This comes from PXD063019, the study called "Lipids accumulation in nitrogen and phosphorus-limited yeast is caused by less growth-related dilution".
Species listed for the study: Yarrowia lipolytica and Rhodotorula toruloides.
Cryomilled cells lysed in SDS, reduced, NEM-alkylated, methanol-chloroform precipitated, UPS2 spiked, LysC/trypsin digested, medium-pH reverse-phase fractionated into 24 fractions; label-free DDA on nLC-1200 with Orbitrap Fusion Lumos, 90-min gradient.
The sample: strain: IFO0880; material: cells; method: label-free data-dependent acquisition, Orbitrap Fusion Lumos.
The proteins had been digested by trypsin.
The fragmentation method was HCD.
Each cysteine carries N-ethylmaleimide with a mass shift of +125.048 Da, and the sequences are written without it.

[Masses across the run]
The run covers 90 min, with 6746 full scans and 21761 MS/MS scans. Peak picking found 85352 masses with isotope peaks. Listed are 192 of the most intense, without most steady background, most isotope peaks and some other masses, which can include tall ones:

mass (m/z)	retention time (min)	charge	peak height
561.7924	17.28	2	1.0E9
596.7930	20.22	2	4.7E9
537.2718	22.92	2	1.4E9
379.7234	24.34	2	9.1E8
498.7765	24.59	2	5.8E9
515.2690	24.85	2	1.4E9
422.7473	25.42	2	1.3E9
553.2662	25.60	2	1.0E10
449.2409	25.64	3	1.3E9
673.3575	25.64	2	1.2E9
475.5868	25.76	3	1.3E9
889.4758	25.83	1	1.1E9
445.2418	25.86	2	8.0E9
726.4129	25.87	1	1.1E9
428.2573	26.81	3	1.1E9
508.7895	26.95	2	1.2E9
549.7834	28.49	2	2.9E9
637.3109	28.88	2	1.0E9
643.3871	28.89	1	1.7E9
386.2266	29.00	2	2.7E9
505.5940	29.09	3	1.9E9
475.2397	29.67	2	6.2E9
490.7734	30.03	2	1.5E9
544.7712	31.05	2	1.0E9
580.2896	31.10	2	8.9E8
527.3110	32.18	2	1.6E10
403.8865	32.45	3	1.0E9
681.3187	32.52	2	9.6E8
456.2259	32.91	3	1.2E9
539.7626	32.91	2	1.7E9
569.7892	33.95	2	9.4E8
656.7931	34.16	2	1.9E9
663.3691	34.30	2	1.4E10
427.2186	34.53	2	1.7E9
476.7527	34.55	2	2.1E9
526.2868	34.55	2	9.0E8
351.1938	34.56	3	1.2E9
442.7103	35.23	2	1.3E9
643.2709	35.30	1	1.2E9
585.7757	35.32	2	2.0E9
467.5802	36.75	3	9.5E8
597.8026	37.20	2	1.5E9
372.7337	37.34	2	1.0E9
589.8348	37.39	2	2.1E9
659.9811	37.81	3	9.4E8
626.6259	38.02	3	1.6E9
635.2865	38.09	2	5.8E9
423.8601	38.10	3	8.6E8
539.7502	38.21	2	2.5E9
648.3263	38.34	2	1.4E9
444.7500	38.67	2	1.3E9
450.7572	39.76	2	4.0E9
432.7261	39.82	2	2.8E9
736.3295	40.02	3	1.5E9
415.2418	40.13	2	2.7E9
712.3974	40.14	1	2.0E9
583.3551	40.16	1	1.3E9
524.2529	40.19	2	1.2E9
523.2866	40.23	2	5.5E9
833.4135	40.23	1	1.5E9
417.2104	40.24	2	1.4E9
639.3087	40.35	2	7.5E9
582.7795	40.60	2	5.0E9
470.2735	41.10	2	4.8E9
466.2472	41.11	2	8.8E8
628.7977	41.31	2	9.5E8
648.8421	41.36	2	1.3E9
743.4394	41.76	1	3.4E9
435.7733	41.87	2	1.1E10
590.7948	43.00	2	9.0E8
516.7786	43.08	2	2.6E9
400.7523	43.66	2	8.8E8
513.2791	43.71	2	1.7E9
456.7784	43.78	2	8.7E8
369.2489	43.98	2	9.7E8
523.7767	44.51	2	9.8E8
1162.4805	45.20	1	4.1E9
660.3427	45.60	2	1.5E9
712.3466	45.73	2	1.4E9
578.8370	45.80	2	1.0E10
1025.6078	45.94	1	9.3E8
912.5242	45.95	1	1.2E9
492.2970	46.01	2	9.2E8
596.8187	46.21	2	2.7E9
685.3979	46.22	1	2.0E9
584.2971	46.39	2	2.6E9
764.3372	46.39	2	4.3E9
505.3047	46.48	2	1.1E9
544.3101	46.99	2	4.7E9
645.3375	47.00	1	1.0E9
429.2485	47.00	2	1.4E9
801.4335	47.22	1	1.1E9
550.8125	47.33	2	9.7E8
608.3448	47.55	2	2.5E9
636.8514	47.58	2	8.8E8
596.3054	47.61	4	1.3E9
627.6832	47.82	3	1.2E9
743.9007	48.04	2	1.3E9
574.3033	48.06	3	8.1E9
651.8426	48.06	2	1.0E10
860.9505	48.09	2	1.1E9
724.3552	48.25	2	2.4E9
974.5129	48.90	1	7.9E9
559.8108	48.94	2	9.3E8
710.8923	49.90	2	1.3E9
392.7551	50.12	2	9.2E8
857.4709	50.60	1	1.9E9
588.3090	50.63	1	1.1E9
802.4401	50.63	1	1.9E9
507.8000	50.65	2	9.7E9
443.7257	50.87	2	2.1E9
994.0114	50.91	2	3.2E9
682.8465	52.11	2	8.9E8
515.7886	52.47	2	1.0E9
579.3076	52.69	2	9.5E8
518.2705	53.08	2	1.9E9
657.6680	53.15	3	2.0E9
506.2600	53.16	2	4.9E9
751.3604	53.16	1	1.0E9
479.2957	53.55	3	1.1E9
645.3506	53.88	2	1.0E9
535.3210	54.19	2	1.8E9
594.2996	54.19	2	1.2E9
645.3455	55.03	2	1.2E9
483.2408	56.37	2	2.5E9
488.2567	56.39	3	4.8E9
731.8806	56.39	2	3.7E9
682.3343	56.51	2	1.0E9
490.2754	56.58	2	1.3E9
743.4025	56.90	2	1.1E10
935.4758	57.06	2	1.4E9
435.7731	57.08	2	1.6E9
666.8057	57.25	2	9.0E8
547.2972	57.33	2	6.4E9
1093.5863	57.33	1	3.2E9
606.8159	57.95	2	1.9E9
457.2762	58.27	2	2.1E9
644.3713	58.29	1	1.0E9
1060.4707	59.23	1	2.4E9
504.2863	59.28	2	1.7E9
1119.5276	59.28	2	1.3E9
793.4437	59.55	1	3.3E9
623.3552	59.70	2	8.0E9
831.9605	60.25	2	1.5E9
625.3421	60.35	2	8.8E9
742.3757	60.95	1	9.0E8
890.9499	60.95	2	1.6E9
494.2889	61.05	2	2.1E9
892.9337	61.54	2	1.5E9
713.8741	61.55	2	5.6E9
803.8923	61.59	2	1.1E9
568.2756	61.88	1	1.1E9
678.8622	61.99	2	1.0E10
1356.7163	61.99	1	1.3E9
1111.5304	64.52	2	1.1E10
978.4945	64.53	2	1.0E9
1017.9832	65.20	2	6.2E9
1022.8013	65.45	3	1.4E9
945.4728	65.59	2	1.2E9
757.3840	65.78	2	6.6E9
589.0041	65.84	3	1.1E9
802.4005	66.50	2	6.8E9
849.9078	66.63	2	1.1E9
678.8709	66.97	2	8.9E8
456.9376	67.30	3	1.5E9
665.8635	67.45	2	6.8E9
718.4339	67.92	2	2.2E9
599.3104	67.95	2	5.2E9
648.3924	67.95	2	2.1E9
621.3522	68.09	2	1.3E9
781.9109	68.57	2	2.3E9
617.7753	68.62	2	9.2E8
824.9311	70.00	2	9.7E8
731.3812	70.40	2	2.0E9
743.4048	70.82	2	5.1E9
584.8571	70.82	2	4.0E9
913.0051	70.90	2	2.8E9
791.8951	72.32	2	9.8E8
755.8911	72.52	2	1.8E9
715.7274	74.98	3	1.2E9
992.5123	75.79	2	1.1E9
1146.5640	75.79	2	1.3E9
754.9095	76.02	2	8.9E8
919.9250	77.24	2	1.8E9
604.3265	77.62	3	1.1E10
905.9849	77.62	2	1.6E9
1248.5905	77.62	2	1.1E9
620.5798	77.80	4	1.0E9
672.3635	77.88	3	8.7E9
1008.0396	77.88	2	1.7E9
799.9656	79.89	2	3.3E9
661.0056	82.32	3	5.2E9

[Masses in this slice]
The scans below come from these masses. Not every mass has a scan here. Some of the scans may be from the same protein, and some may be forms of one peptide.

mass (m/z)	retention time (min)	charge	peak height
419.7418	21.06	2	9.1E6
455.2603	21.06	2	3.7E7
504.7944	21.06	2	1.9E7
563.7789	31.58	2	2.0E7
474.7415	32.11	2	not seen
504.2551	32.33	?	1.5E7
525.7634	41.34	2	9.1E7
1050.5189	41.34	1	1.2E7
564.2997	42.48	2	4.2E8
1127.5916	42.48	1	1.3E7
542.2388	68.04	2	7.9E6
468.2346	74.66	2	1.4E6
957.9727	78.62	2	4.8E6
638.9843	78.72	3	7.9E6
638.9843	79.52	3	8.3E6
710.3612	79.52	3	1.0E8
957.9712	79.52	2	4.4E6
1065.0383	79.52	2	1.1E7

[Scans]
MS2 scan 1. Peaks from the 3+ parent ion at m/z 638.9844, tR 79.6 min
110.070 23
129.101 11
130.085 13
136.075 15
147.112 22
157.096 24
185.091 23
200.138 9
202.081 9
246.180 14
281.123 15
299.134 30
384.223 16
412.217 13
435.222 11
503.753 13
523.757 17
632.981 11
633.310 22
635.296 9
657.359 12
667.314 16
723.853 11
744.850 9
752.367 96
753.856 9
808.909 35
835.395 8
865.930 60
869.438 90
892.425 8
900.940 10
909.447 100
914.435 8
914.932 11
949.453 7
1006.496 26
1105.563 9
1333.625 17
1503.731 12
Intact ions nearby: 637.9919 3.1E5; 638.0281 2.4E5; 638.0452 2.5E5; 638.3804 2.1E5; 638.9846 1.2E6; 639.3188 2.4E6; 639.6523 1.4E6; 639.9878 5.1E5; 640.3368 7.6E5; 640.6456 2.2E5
Interpretation: PSNLGLCVHPDFTYVK
Confidence in the match: 99%
Ions assigned: b8 = 909.447 | y12^2 = 752.367 | y7 = 869.438 | y14^2 = 865.930 | y13^2 = 808.909 | b3 = 299.134 | y8 = 1006.496 | a2 = 157.096 | b2 = 185.091 | immonium H = 110.070 | parent-17^3 = 633.310 | y1 = 147.112 | y10 = 1333.625 | b9^2 = 523.757 | a4 = 384.223 | y10^2 = 667.314 | immonium Y = 136.075 | b3-18 = 281.123 | y2 = 246.180 | b4 = 412.217 | y1-17 = 130.085 | y8^2 = 503.753 | y5 = 657.359 | y12 = 1503.731 | y1-18 = 129.101 | parent-18^3 = 632.981 | y11^2 = 723.853 | y7^2 = 435.222 | y15-17^2 = 900.940 | int SN = 202.081 | b13-18^2 = 744.850 | b13^2 = 753.856 | y9 = 1105.563 | b8-17 = 892.425

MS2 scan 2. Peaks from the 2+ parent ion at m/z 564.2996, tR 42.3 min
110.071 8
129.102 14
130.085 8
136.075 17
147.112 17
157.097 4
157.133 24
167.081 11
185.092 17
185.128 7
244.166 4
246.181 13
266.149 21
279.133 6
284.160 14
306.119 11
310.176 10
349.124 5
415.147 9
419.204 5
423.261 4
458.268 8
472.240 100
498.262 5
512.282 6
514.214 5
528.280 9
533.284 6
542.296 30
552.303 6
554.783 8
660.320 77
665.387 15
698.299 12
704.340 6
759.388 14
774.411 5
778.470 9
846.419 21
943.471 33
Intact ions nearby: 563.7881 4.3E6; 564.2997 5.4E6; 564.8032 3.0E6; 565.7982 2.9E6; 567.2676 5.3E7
Interpretation: ALPSVPSDDVK
Confidence in the match: 99%
Ions assigned: y9^2 = 472.240 | y6 = 660.320 | y9 = 943.471 | a2 = 157.133 | y8 = 846.419 | int PSV-18 = 266.149 | int PS = 185.092 | y1 = 147.112 | y7 = 759.388 | int PSV = 284.160 | y1-18 = 129.102 | y2 = 246.181 | int PS-18 = 167.081 | int PSDD = 415.147 | y1-17 = 130.085 | b2 = 185.128 | int PSDDV = 514.214 | int PS-28 = 157.097

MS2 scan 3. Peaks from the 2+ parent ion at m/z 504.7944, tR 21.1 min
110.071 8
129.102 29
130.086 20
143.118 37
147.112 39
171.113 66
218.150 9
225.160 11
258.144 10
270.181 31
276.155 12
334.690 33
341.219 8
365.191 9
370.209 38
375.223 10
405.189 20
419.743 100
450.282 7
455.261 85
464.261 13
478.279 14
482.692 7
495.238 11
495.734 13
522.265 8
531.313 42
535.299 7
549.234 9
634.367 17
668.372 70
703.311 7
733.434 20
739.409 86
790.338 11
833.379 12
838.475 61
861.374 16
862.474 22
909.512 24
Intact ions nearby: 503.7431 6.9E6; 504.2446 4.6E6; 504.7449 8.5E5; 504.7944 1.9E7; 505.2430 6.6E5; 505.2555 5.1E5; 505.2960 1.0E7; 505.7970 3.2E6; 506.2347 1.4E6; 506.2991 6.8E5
Interpretation: VAVAHGVVEK
Confidence in the match: 99%
Ions assigned: y8^2 = 419.743 | y7 = 739.409 | y9^2 = 455.261 | y6 = 668.372 | b2 = 171.113 | y8 = 838.475 | y5 = 531.313 | y1 = 147.112 | y7^2 = 370.209 | a2 = 143.118 | y6^2 = 334.690 | b3 = 270.181 | y1-18 = 129.102 | y9 = 909.512 | b9 = 862.474 | b8 = 733.434 | y1-17 = 130.086 | b7 = 634.367 | b5 = 478.279 | y2 = 276.155 | y2-18 = 258.144 | y3 = 375.223 | int VAHG = 365.191 | immonium H = 110.071 | b4 = 341.219 | b6 = 535.299 | a5 = 450.282

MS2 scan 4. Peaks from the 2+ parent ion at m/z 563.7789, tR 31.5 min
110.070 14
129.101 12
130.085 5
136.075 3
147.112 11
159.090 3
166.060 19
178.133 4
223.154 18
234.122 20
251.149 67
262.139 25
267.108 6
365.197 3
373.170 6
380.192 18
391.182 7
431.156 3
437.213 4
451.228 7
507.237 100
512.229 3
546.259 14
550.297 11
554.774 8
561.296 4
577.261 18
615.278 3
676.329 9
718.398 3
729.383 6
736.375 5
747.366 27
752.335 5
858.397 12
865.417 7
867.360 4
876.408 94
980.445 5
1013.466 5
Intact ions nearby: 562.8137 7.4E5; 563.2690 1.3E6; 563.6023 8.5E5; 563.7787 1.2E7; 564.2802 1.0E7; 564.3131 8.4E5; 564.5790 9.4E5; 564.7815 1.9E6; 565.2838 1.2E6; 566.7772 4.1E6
Interpretation: LHEAVWEDK
Confidence in the match: 99%
Ions assigned: y8^2 = 507.237 | y7 = 876.408 | b2 = 251.149 | y6 = 747.366 | y2 = 262.139 | y4 = 577.261 | b3 = 380.192 | a2 = 223.154 | immonium H = 110.070 | y7-18 = 858.397 | y1-18 = 129.101 | y1 = 147.112 | b5 = 550.297 | y5 = 676.329 | parent-18^2 = 554.774 | b4 = 451.228 | b7 = 865.417 | y3 = 391.182 | y3-18 = 373.170 | int HE = 267.108 | y1-17 = 130.085 | y8 = 1013.466 | b6 = 736.375 | b8 = 980.445 | int HEAV = 437.213 | immonium W = 159.090 | int WED = 431.156

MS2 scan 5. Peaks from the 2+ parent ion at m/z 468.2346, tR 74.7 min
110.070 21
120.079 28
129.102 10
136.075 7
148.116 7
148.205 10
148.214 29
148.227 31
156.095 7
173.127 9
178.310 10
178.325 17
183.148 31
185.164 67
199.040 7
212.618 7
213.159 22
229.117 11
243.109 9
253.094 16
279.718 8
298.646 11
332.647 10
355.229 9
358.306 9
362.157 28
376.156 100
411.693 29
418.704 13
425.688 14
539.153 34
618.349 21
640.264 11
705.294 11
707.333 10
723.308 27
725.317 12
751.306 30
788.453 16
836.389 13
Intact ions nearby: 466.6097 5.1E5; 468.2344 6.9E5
Interpretation: no confident match

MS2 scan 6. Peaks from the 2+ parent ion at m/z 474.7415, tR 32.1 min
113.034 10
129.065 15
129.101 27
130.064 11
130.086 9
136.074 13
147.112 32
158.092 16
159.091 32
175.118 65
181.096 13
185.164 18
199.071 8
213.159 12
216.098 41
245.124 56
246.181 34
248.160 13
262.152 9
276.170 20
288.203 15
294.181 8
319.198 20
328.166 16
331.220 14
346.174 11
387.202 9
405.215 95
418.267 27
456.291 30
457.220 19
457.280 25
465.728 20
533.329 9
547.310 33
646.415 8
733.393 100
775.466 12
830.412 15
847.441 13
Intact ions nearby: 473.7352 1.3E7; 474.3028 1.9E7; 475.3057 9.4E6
Interpretation: TNWEVATK
Confidence in the match: 99%
Ions assigned: y6 = 733.393 | b2 = 216.098 | y5 = 547.310 | y1 = 147.112 | immonium W = 159.091 | y4 = 418.267 | y1-18 = 129.101 | parent-18^2 = 465.728 | y3 = 319.198 | y7-17 = 830.412 | y7 = 847.441 | y2 = 248.160 | y1-17 = 130.086 | b2-17 = 199.071

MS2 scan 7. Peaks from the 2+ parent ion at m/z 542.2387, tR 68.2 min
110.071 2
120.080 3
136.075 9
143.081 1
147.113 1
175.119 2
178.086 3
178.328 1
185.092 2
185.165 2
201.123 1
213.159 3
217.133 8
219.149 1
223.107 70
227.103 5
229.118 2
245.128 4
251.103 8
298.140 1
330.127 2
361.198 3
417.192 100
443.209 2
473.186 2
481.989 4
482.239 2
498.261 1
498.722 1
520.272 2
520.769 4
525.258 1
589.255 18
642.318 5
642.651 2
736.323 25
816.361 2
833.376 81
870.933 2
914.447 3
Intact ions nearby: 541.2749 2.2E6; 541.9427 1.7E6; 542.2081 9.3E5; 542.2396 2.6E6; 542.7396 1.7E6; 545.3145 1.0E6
Interpretation: SYPFCWR
Confidence in the match: 99%
Ions assigned: y5^2 = 417.192 | y5 = 833.376 | a2 = 223.107 | y4 = 736.323 | y3 = 589.255 | immonium Y = 136.075 | int PF-28 = 217.133 | b2 = 251.103 | int PF = 245.128 | immonium F = 120.080 | y2 = 361.198 | y1 = 175.119 | int PFC = 473.186 | y6^2 = 498.722

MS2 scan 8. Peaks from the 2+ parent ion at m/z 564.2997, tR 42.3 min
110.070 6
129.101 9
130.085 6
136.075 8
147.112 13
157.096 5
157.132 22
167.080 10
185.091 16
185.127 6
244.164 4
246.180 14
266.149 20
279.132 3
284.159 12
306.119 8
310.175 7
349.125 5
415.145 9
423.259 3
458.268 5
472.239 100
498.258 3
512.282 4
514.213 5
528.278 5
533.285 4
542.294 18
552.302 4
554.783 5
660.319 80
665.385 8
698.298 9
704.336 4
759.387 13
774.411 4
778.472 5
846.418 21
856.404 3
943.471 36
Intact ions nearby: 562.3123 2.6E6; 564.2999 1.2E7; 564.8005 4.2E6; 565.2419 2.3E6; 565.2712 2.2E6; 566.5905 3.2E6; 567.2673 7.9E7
Same precursor as scan 2 and at about the same time. Shared peaks include scan 2's b2, y1, y2, y6, y7, y8, y9 and y9^2.
Interpretation: ALPSVPSDDVK
Confidence in the match: 99%
Ions assigned: y9^2 = 472.239 | y6 = 660.319 | y9 = 943.471 | a2 = 157.132 | y8 = 846.418 | int PSV-18 = 266.149 | int PS = 185.091 | y2 = 246.180 | y7 = 759.387 | y1 = 147.112 | int PSV = 284.159 | int PS-18 = 167.080 | int PSDD = 415.145 | y1-18 = 129.101 | b2 = 185.127 | y1-17 = 130.085 | int PS-28 = 157.096 | int PSDDV = 514.213

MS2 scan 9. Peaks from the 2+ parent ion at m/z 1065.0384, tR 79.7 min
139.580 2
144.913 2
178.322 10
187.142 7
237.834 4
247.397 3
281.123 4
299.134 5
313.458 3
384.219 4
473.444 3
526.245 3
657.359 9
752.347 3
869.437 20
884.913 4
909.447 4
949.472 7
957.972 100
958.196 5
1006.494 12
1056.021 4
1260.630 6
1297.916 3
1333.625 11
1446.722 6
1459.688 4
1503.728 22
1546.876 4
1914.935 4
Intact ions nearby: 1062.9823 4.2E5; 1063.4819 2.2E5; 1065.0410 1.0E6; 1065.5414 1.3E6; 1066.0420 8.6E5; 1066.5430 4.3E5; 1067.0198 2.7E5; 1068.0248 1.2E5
Compared with scan 1, this peptide measures about 214.13 Da heavier. The two peak together, so the shorter may have broken off the longer in the ion source. Recurring here: that scan's y5, y7, y8, y10 and y12.
Interpretation: TLPSNLGLCVHPDFTYVK
Confidence in the match: 90%
Ions assigned: y16^2 = 957.972 | y12 = 1503.728 | y7 = 869.437 | y8 = 1006.494 | y10 = 1333.625 | y5 = 657.359 | a2 = 187.142 | b11 = 1260.630 | int PSN = 299.134 | int PSN-18 = 281.123 | y15^2 = 909.447 | y16 = 1914.935

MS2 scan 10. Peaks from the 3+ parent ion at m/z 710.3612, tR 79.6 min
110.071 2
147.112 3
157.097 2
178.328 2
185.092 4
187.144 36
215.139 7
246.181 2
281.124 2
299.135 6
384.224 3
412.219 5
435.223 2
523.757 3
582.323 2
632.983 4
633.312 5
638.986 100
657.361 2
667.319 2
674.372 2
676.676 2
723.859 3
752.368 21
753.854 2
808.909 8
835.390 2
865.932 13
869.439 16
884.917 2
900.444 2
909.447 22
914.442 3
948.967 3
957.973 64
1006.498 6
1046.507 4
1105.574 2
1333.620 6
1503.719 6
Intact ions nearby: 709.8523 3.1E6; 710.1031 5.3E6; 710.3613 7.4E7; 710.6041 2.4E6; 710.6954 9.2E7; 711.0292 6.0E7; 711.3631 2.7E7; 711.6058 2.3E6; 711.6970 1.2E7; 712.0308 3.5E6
Same neutral mass as scan 9, in a different charge state and at about the same time. Recurring here: scan 9's y5, y7, y8, y10, y12, y15^2 and y16^2.
Interpretation: TLPSNLGLCVHPDFTYVK
Confidence in the match: 99%
Ions assigned: y16^3 = 638.986 | y16^2 = 957.973 | a2 = 187.144 | y15^2 = 909.447 | y12^2 = 752.368 | y7 = 869.439 | y14^2 = 865.932 | y13^2 = 808.909 | b2 = 215.139 | y8 = 1006.498 | y10 = 1333.620 | int PSN = 299.135 | y12 = 1503.719 | int LPSN = 412.219 | int PS = 185.092 | y1 = 147.112 | y11^2 = 723.859 | y16-18^2 = 948.967 | y15-18^2 = 900.444 | int PSN-18 = 281.124 | immonium H = 110.071 | y2 = 246.181 | int PS-28 = 157.097 | y5 = 657.361 | y9 = 1105.574 | y10^2 = 667.319 | int PSNLGL = 582.323 | y17^3 = 676.676 | y7^2 = 435.223

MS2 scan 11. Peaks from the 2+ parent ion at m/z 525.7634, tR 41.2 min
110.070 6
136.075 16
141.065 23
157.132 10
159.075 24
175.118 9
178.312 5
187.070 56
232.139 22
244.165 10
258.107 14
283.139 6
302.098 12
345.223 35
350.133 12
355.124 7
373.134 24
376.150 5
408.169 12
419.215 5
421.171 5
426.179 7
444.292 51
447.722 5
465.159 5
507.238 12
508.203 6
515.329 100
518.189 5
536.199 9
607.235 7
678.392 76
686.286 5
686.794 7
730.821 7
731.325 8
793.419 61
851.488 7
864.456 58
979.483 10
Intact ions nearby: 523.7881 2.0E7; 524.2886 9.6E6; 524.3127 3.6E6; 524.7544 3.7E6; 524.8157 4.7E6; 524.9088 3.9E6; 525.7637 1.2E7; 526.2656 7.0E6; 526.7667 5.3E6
Interpretation: ADADYAVLGR
Confidence in the match: 99%
Ions assigned: y5 = 515.329 | y6 = 678.392 | y7 = 793.419 | y8 = 864.456 | b2 = 187.070 | y4 = 444.292 | y3 = 345.223 | a2 = 159.075 | b4 = 373.134 | y2 = 232.139 | immonium Y = 136.075 | b3 = 258.107 | int DAD = 302.098 | int ADY = 350.133 | y9 = 979.483 | y1 = 175.118 | b5 = 536.199 | b6 = 607.235 | b4-18 = 355.124 | a5 = 508.203 | int DADY = 465.159 | int ADYA = 421.171 | b5-18 = 518.189

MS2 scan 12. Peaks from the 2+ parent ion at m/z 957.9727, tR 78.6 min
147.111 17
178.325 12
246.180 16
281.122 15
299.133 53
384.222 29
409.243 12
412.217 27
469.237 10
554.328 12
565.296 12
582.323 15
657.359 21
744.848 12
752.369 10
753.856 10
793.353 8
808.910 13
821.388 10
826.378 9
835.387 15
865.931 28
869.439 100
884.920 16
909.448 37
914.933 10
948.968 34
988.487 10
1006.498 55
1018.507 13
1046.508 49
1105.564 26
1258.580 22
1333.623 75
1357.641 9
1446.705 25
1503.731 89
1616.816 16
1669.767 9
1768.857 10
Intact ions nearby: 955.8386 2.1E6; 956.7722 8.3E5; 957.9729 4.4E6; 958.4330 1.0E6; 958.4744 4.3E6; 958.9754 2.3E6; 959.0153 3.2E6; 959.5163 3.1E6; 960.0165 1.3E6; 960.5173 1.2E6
Same neutral mass as scan 1, in a different charge state. Shared peaks include scan 1's y7, y8, y9, y10, y12, y12^2, y13^2 and y14^2.
Interpretation: PSNLGLCVHPDFTYVK
Confidence in the match: 99%
Ions assigned: y7 = 869.439 | y12 = 1503.731 | y10 = 1333.623 | y8 = 1006.498 | b3 = 299.133 | b9 = 1046.508 | b8 = 909.448 | parent-18^2 = 948.968 | a4 = 384.222 | y14^2 = 865.931 | b4 = 412.217 | y9 = 1105.564 | y11 = 1446.705 | b11 = 1258.580 | y5 = 657.359 | y1 = 147.111 | y2 = 246.180 | y13 = 1616.816 | b15^2 = 884.920 | b3-18 = 281.122 | b6 = 582.323 | b14^2 = 835.387 | y13^2 = 808.910 | a9 = 1018.507 | y3 = 409.243 | b6-17 = 565.296 | a6 = 554.328 | b13-18^2 = 744.848 | b5 = 469.237 | y12^2 = 752.369 | y8-18 = 988.487 | b13^2 = 753.856 | b14 = 1669.767 | b14-18^2 = 826.378 | b7-17 = 793.353

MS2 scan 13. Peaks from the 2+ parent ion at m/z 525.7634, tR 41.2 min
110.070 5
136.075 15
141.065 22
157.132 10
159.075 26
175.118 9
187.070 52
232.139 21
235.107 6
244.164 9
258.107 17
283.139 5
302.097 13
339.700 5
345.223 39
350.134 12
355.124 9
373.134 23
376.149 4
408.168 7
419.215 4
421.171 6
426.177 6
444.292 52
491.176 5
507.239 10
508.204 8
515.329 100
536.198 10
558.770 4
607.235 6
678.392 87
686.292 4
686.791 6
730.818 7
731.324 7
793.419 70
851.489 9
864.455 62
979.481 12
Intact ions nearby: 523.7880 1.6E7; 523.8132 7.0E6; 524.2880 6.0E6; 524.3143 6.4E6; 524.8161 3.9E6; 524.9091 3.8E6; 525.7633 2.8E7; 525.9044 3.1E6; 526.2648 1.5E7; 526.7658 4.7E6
The same precursor as scan 11 and at about the same time. The peaks in common include scan 11's y2, y3, y4, y5, y6, y7, y8 and y9.
Interpretation: ADADYAVLGR
Confidence in the match: 99%
Ions assigned: y5 = 515.329 | y6 = 678.392 | y7 = 793.419 | y8 = 864.455 | b2 = 187.070 | y4 = 444.292 | y3 = 345.223 | a2 = 159.075 | b4 = 373.134 | y2 = 232.139 | b3 = 258.107 | immonium Y = 136.075 | int DAD = 302.097 | int ADY = 350.134 | y9 = 979.481 | b5 = 536.198 | b4-18 = 355.124 | y1 = 175.118 | a5 = 508.204 | int ADYA = 421.171 | b6 = 607.235 | int YA = 235.107 | y6^2 = 339.700

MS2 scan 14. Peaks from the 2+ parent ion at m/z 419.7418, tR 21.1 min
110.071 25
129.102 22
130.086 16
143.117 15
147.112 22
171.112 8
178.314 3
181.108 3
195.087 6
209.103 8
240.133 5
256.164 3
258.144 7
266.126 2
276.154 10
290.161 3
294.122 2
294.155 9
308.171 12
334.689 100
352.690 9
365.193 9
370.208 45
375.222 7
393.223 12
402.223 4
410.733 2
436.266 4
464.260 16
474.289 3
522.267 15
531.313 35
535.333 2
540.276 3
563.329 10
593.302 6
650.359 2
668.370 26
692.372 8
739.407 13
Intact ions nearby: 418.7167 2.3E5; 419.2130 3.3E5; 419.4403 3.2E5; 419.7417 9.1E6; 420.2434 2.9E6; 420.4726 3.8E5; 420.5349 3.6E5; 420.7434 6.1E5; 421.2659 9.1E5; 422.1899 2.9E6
Relative to scan 3, this peptide measures about 170.11 Da lighter. The two peak together, so the shorter may have broken off the longer in the ion source. The peaks in common include that scan's y1, y2, y3, y5, y6, y6^2, y7 and y7^2. Moved by the same mass: scan 3's b5 to 308.171 (b3 here), b6 to 365.193 (b4 here), b7 to 464.260 (b5 here), b8 to 563.329 (b6 here), b9 to 692.372 (b7 here).
Interpretation: VAHGVVEK
Confidence in the match: 99%
Ions assigned: y6^2 = 334.689 | y7^2 = 370.208 | y5 = 531.313 | y6 = 668.370 | immonium H = 110.071 | y1 = 147.112 | y1-18 = 129.102 | b5 = 464.260 | y1-17 = 130.086 | a2 = 143.117 | y7 = 739.407 | int HGVV = 393.223 | b3 = 308.171 | b6 = 563.329 | y2 = 276.154 | b4 = 365.193 | int HGV = 294.155 | int AH = 209.103 | b7 = 692.372 | b2 = 171.112 | y2-18 = 258.144 | y3 = 375.222 | int HG = 195.087 | a5 = 436.266 | y4 = 474.289 | int GVV = 256.164 | b3-18 = 290.161 | int AH-28 = 181.108 | parent-18^2 = 410.733 | y6-18 = 650.359 | int AHG = 266.126 | a6 = 535.333

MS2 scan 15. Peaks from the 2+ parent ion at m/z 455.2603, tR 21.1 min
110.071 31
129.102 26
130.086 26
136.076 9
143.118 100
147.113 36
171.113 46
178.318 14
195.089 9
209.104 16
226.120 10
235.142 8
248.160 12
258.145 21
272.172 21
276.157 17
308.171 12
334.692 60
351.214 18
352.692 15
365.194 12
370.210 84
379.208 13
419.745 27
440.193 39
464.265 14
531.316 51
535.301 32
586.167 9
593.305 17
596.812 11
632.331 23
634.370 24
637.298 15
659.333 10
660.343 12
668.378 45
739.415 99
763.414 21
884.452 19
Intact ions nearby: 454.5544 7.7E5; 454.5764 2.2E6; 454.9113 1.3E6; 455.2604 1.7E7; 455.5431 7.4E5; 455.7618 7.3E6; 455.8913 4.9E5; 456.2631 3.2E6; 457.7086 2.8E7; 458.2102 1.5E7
Relative to scan 14, the neutral mass is about 71.04 Da heavier. The two peak together, so the shorter may have broken off the longer in the ion source. The peaks in common include that scan's y1, y2, y5, y6, y6^2, y7 and y7^2. Moved by the same mass: scan 14's b3 to 379.208 (b4 here), b5 to 535.301 (b6 here), b6 to 634.370 (b7 here), b7 to 763.414 (b8 here).
Interpretation: AVAHGVVEK
Confidence in the match: 99%
Ions assigned: a2 = 143.118 | y7 = 739.415 | y7^2 = 370.210 | y6^2 = 334.692 | y5 = 531.316 | b2 = 171.113 | y6 = 668.378 | y1 = 147.113 | b6 = 535.301 | immonium H = 110.071 | y8^2 = 419.745 | y1-18 = 129.102 | y1-17 = 130.086 | b7 = 634.370 | b8 = 763.414 | y2-18 = 258.145 | a4 = 351.214 | y2 = 276.157 | int AH = 209.104 | b4 = 379.208 | int VAHG = 365.194 | int VAH = 308.171 | int HG = 195.089

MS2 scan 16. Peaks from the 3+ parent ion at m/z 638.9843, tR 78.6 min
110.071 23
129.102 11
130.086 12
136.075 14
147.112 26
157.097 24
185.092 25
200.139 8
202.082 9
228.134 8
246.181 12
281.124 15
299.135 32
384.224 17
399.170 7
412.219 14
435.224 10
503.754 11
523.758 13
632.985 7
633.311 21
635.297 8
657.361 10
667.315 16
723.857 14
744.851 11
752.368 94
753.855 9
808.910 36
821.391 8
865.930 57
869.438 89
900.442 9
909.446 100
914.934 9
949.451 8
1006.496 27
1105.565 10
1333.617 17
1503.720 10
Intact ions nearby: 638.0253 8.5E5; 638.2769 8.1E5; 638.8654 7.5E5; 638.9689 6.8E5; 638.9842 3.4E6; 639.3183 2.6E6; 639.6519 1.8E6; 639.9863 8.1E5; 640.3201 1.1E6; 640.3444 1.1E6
The same neutral mass as scan 12, at another charge and at about the same time. Shared peaks include that scan's y7, y8, y9, y10, y12, y12^2, y13^2 and y14^2.
Interpretation: PSNLGLCVHPDFTYVK
Confidence in the match: 99%
Ions assigned: b8 = 909.446 | y12^2 = 752.368 | y7 = 869.438 | y14^2 = 865.930 | y13^2 = 808.910 | b3 = 299.135 | y8 = 1006.496 | y1 = 147.112 | b2 = 185.092 | a2 = 157.097 | immonium H = 110.071 | parent-17^3 = 633.311 | y10 = 1333.617 | a4 = 384.224 | y10^2 = 667.315 | b3-18 = 281.124 | b4 = 412.219 | y11^2 = 723.857 | immonium Y = 136.075 | b9^2 = 523.758 | y1-17 = 130.086 | y2 = 246.181 | y8^2 = 503.754 | b13-18^2 = 744.851 | y1-18 = 129.102 | y7^2 = 435.224 | y9 = 1105.565 | y12 = 1503.720 | y5 = 657.361 | y15-18^2 = 900.442 | b13^2 = 753.855 | int SN = 202.082 | int NL = 228.134 | int NL-28 = 200.139 | int GLC = 399.170 | parent-18^3 = 632.985

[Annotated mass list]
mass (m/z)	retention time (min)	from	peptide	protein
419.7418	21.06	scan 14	VAHGVVEK	Isoleucine--tRNA ligase, cytoplasmic (A0A2T0AEL0)
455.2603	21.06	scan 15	AVAHGVVEK	Isoleucine--tRNA ligase, cytoplasmic (A0A2T0AEL0)
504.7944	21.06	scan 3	VAVAHGVVEK	Isoleucine--tRNA ligase, cytoplasmic (A0A2T0AEL0)
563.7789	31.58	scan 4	LHEAVWEDK	J domain-containing protein (A0A0K3CKN5)
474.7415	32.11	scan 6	TNWEVATK	J domain-containing protein (A0A0K3CKN5)
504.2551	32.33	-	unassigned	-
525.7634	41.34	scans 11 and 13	ADADYAVLGR	Isoleucine--tRNA ligase, cytoplasmic (A0A2T0AEL0)
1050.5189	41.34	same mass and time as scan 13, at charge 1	ADADYAVLGR	Isoleucine--tRNA ligase, cytoplasmic (A0A2T0AEL0)
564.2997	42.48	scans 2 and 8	ALPSVPSDDVK	Isoleucine--tRNA ligase, cytoplasmic (A0A2T0AEL0)
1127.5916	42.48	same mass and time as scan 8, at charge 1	ALPSVPSDDVK	Isoleucine--tRNA ligase, cytoplasmic (A0A2T0AEL0)
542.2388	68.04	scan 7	SYPFCWR	Isoleucine--tRNA ligase, cytoplasmic (A0A2T0AEL0)
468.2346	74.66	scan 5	unassigned	-
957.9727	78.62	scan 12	PSNLGLCVHPDFTYVK	Isoleucine--tRNA ligase, cytoplasmic (A0A2T0AEL0)
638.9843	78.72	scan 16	PSNLGLCVHPDFTYVK	Isoleucine--tRNA ligase, cytoplasmic (A0A2T0AEL0)
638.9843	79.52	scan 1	PSNLGLCVHPDFTYVK	Isoleucine--tRNA ligase, cytoplasmic (A0A2T0AEL0)
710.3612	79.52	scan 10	TLPSNLGLCVHPDFTYVK	Isoleucine--tRNA ligase, cytoplasmic (A0A2T0AEL0)
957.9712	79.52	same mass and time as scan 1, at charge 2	PSNLGLCVHPDFTYVK	Isoleucine--tRNA ligase, cytoplasmic (A0A2T0AEL0)
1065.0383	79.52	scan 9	TLPSNLGLCVHPDFTYVK	Isoleucine--tRNA ligase, cytoplasmic (A0A2T0AEL0)

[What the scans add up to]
- Scans 1, 2, 3, 7, 8, 9, 10, 11, 12, 13, 14, 15 and 16: 8 peptides of Isoleucine--tRNA ligase, cytoplasmic (AAT19DRAFT_13446, A0A2T0AEL0). These scans cover residues 244-261, 356-365, 417-423, 935-944 and 956-966 of its 1117 residues.
- Scans 4 and 6: 2 peptides of J domain-containing protein (FGENESH: predicted gene_10.206, A0A0K3CKN5). These scans cover residues 123-130 and 587-595 of its 612 residues.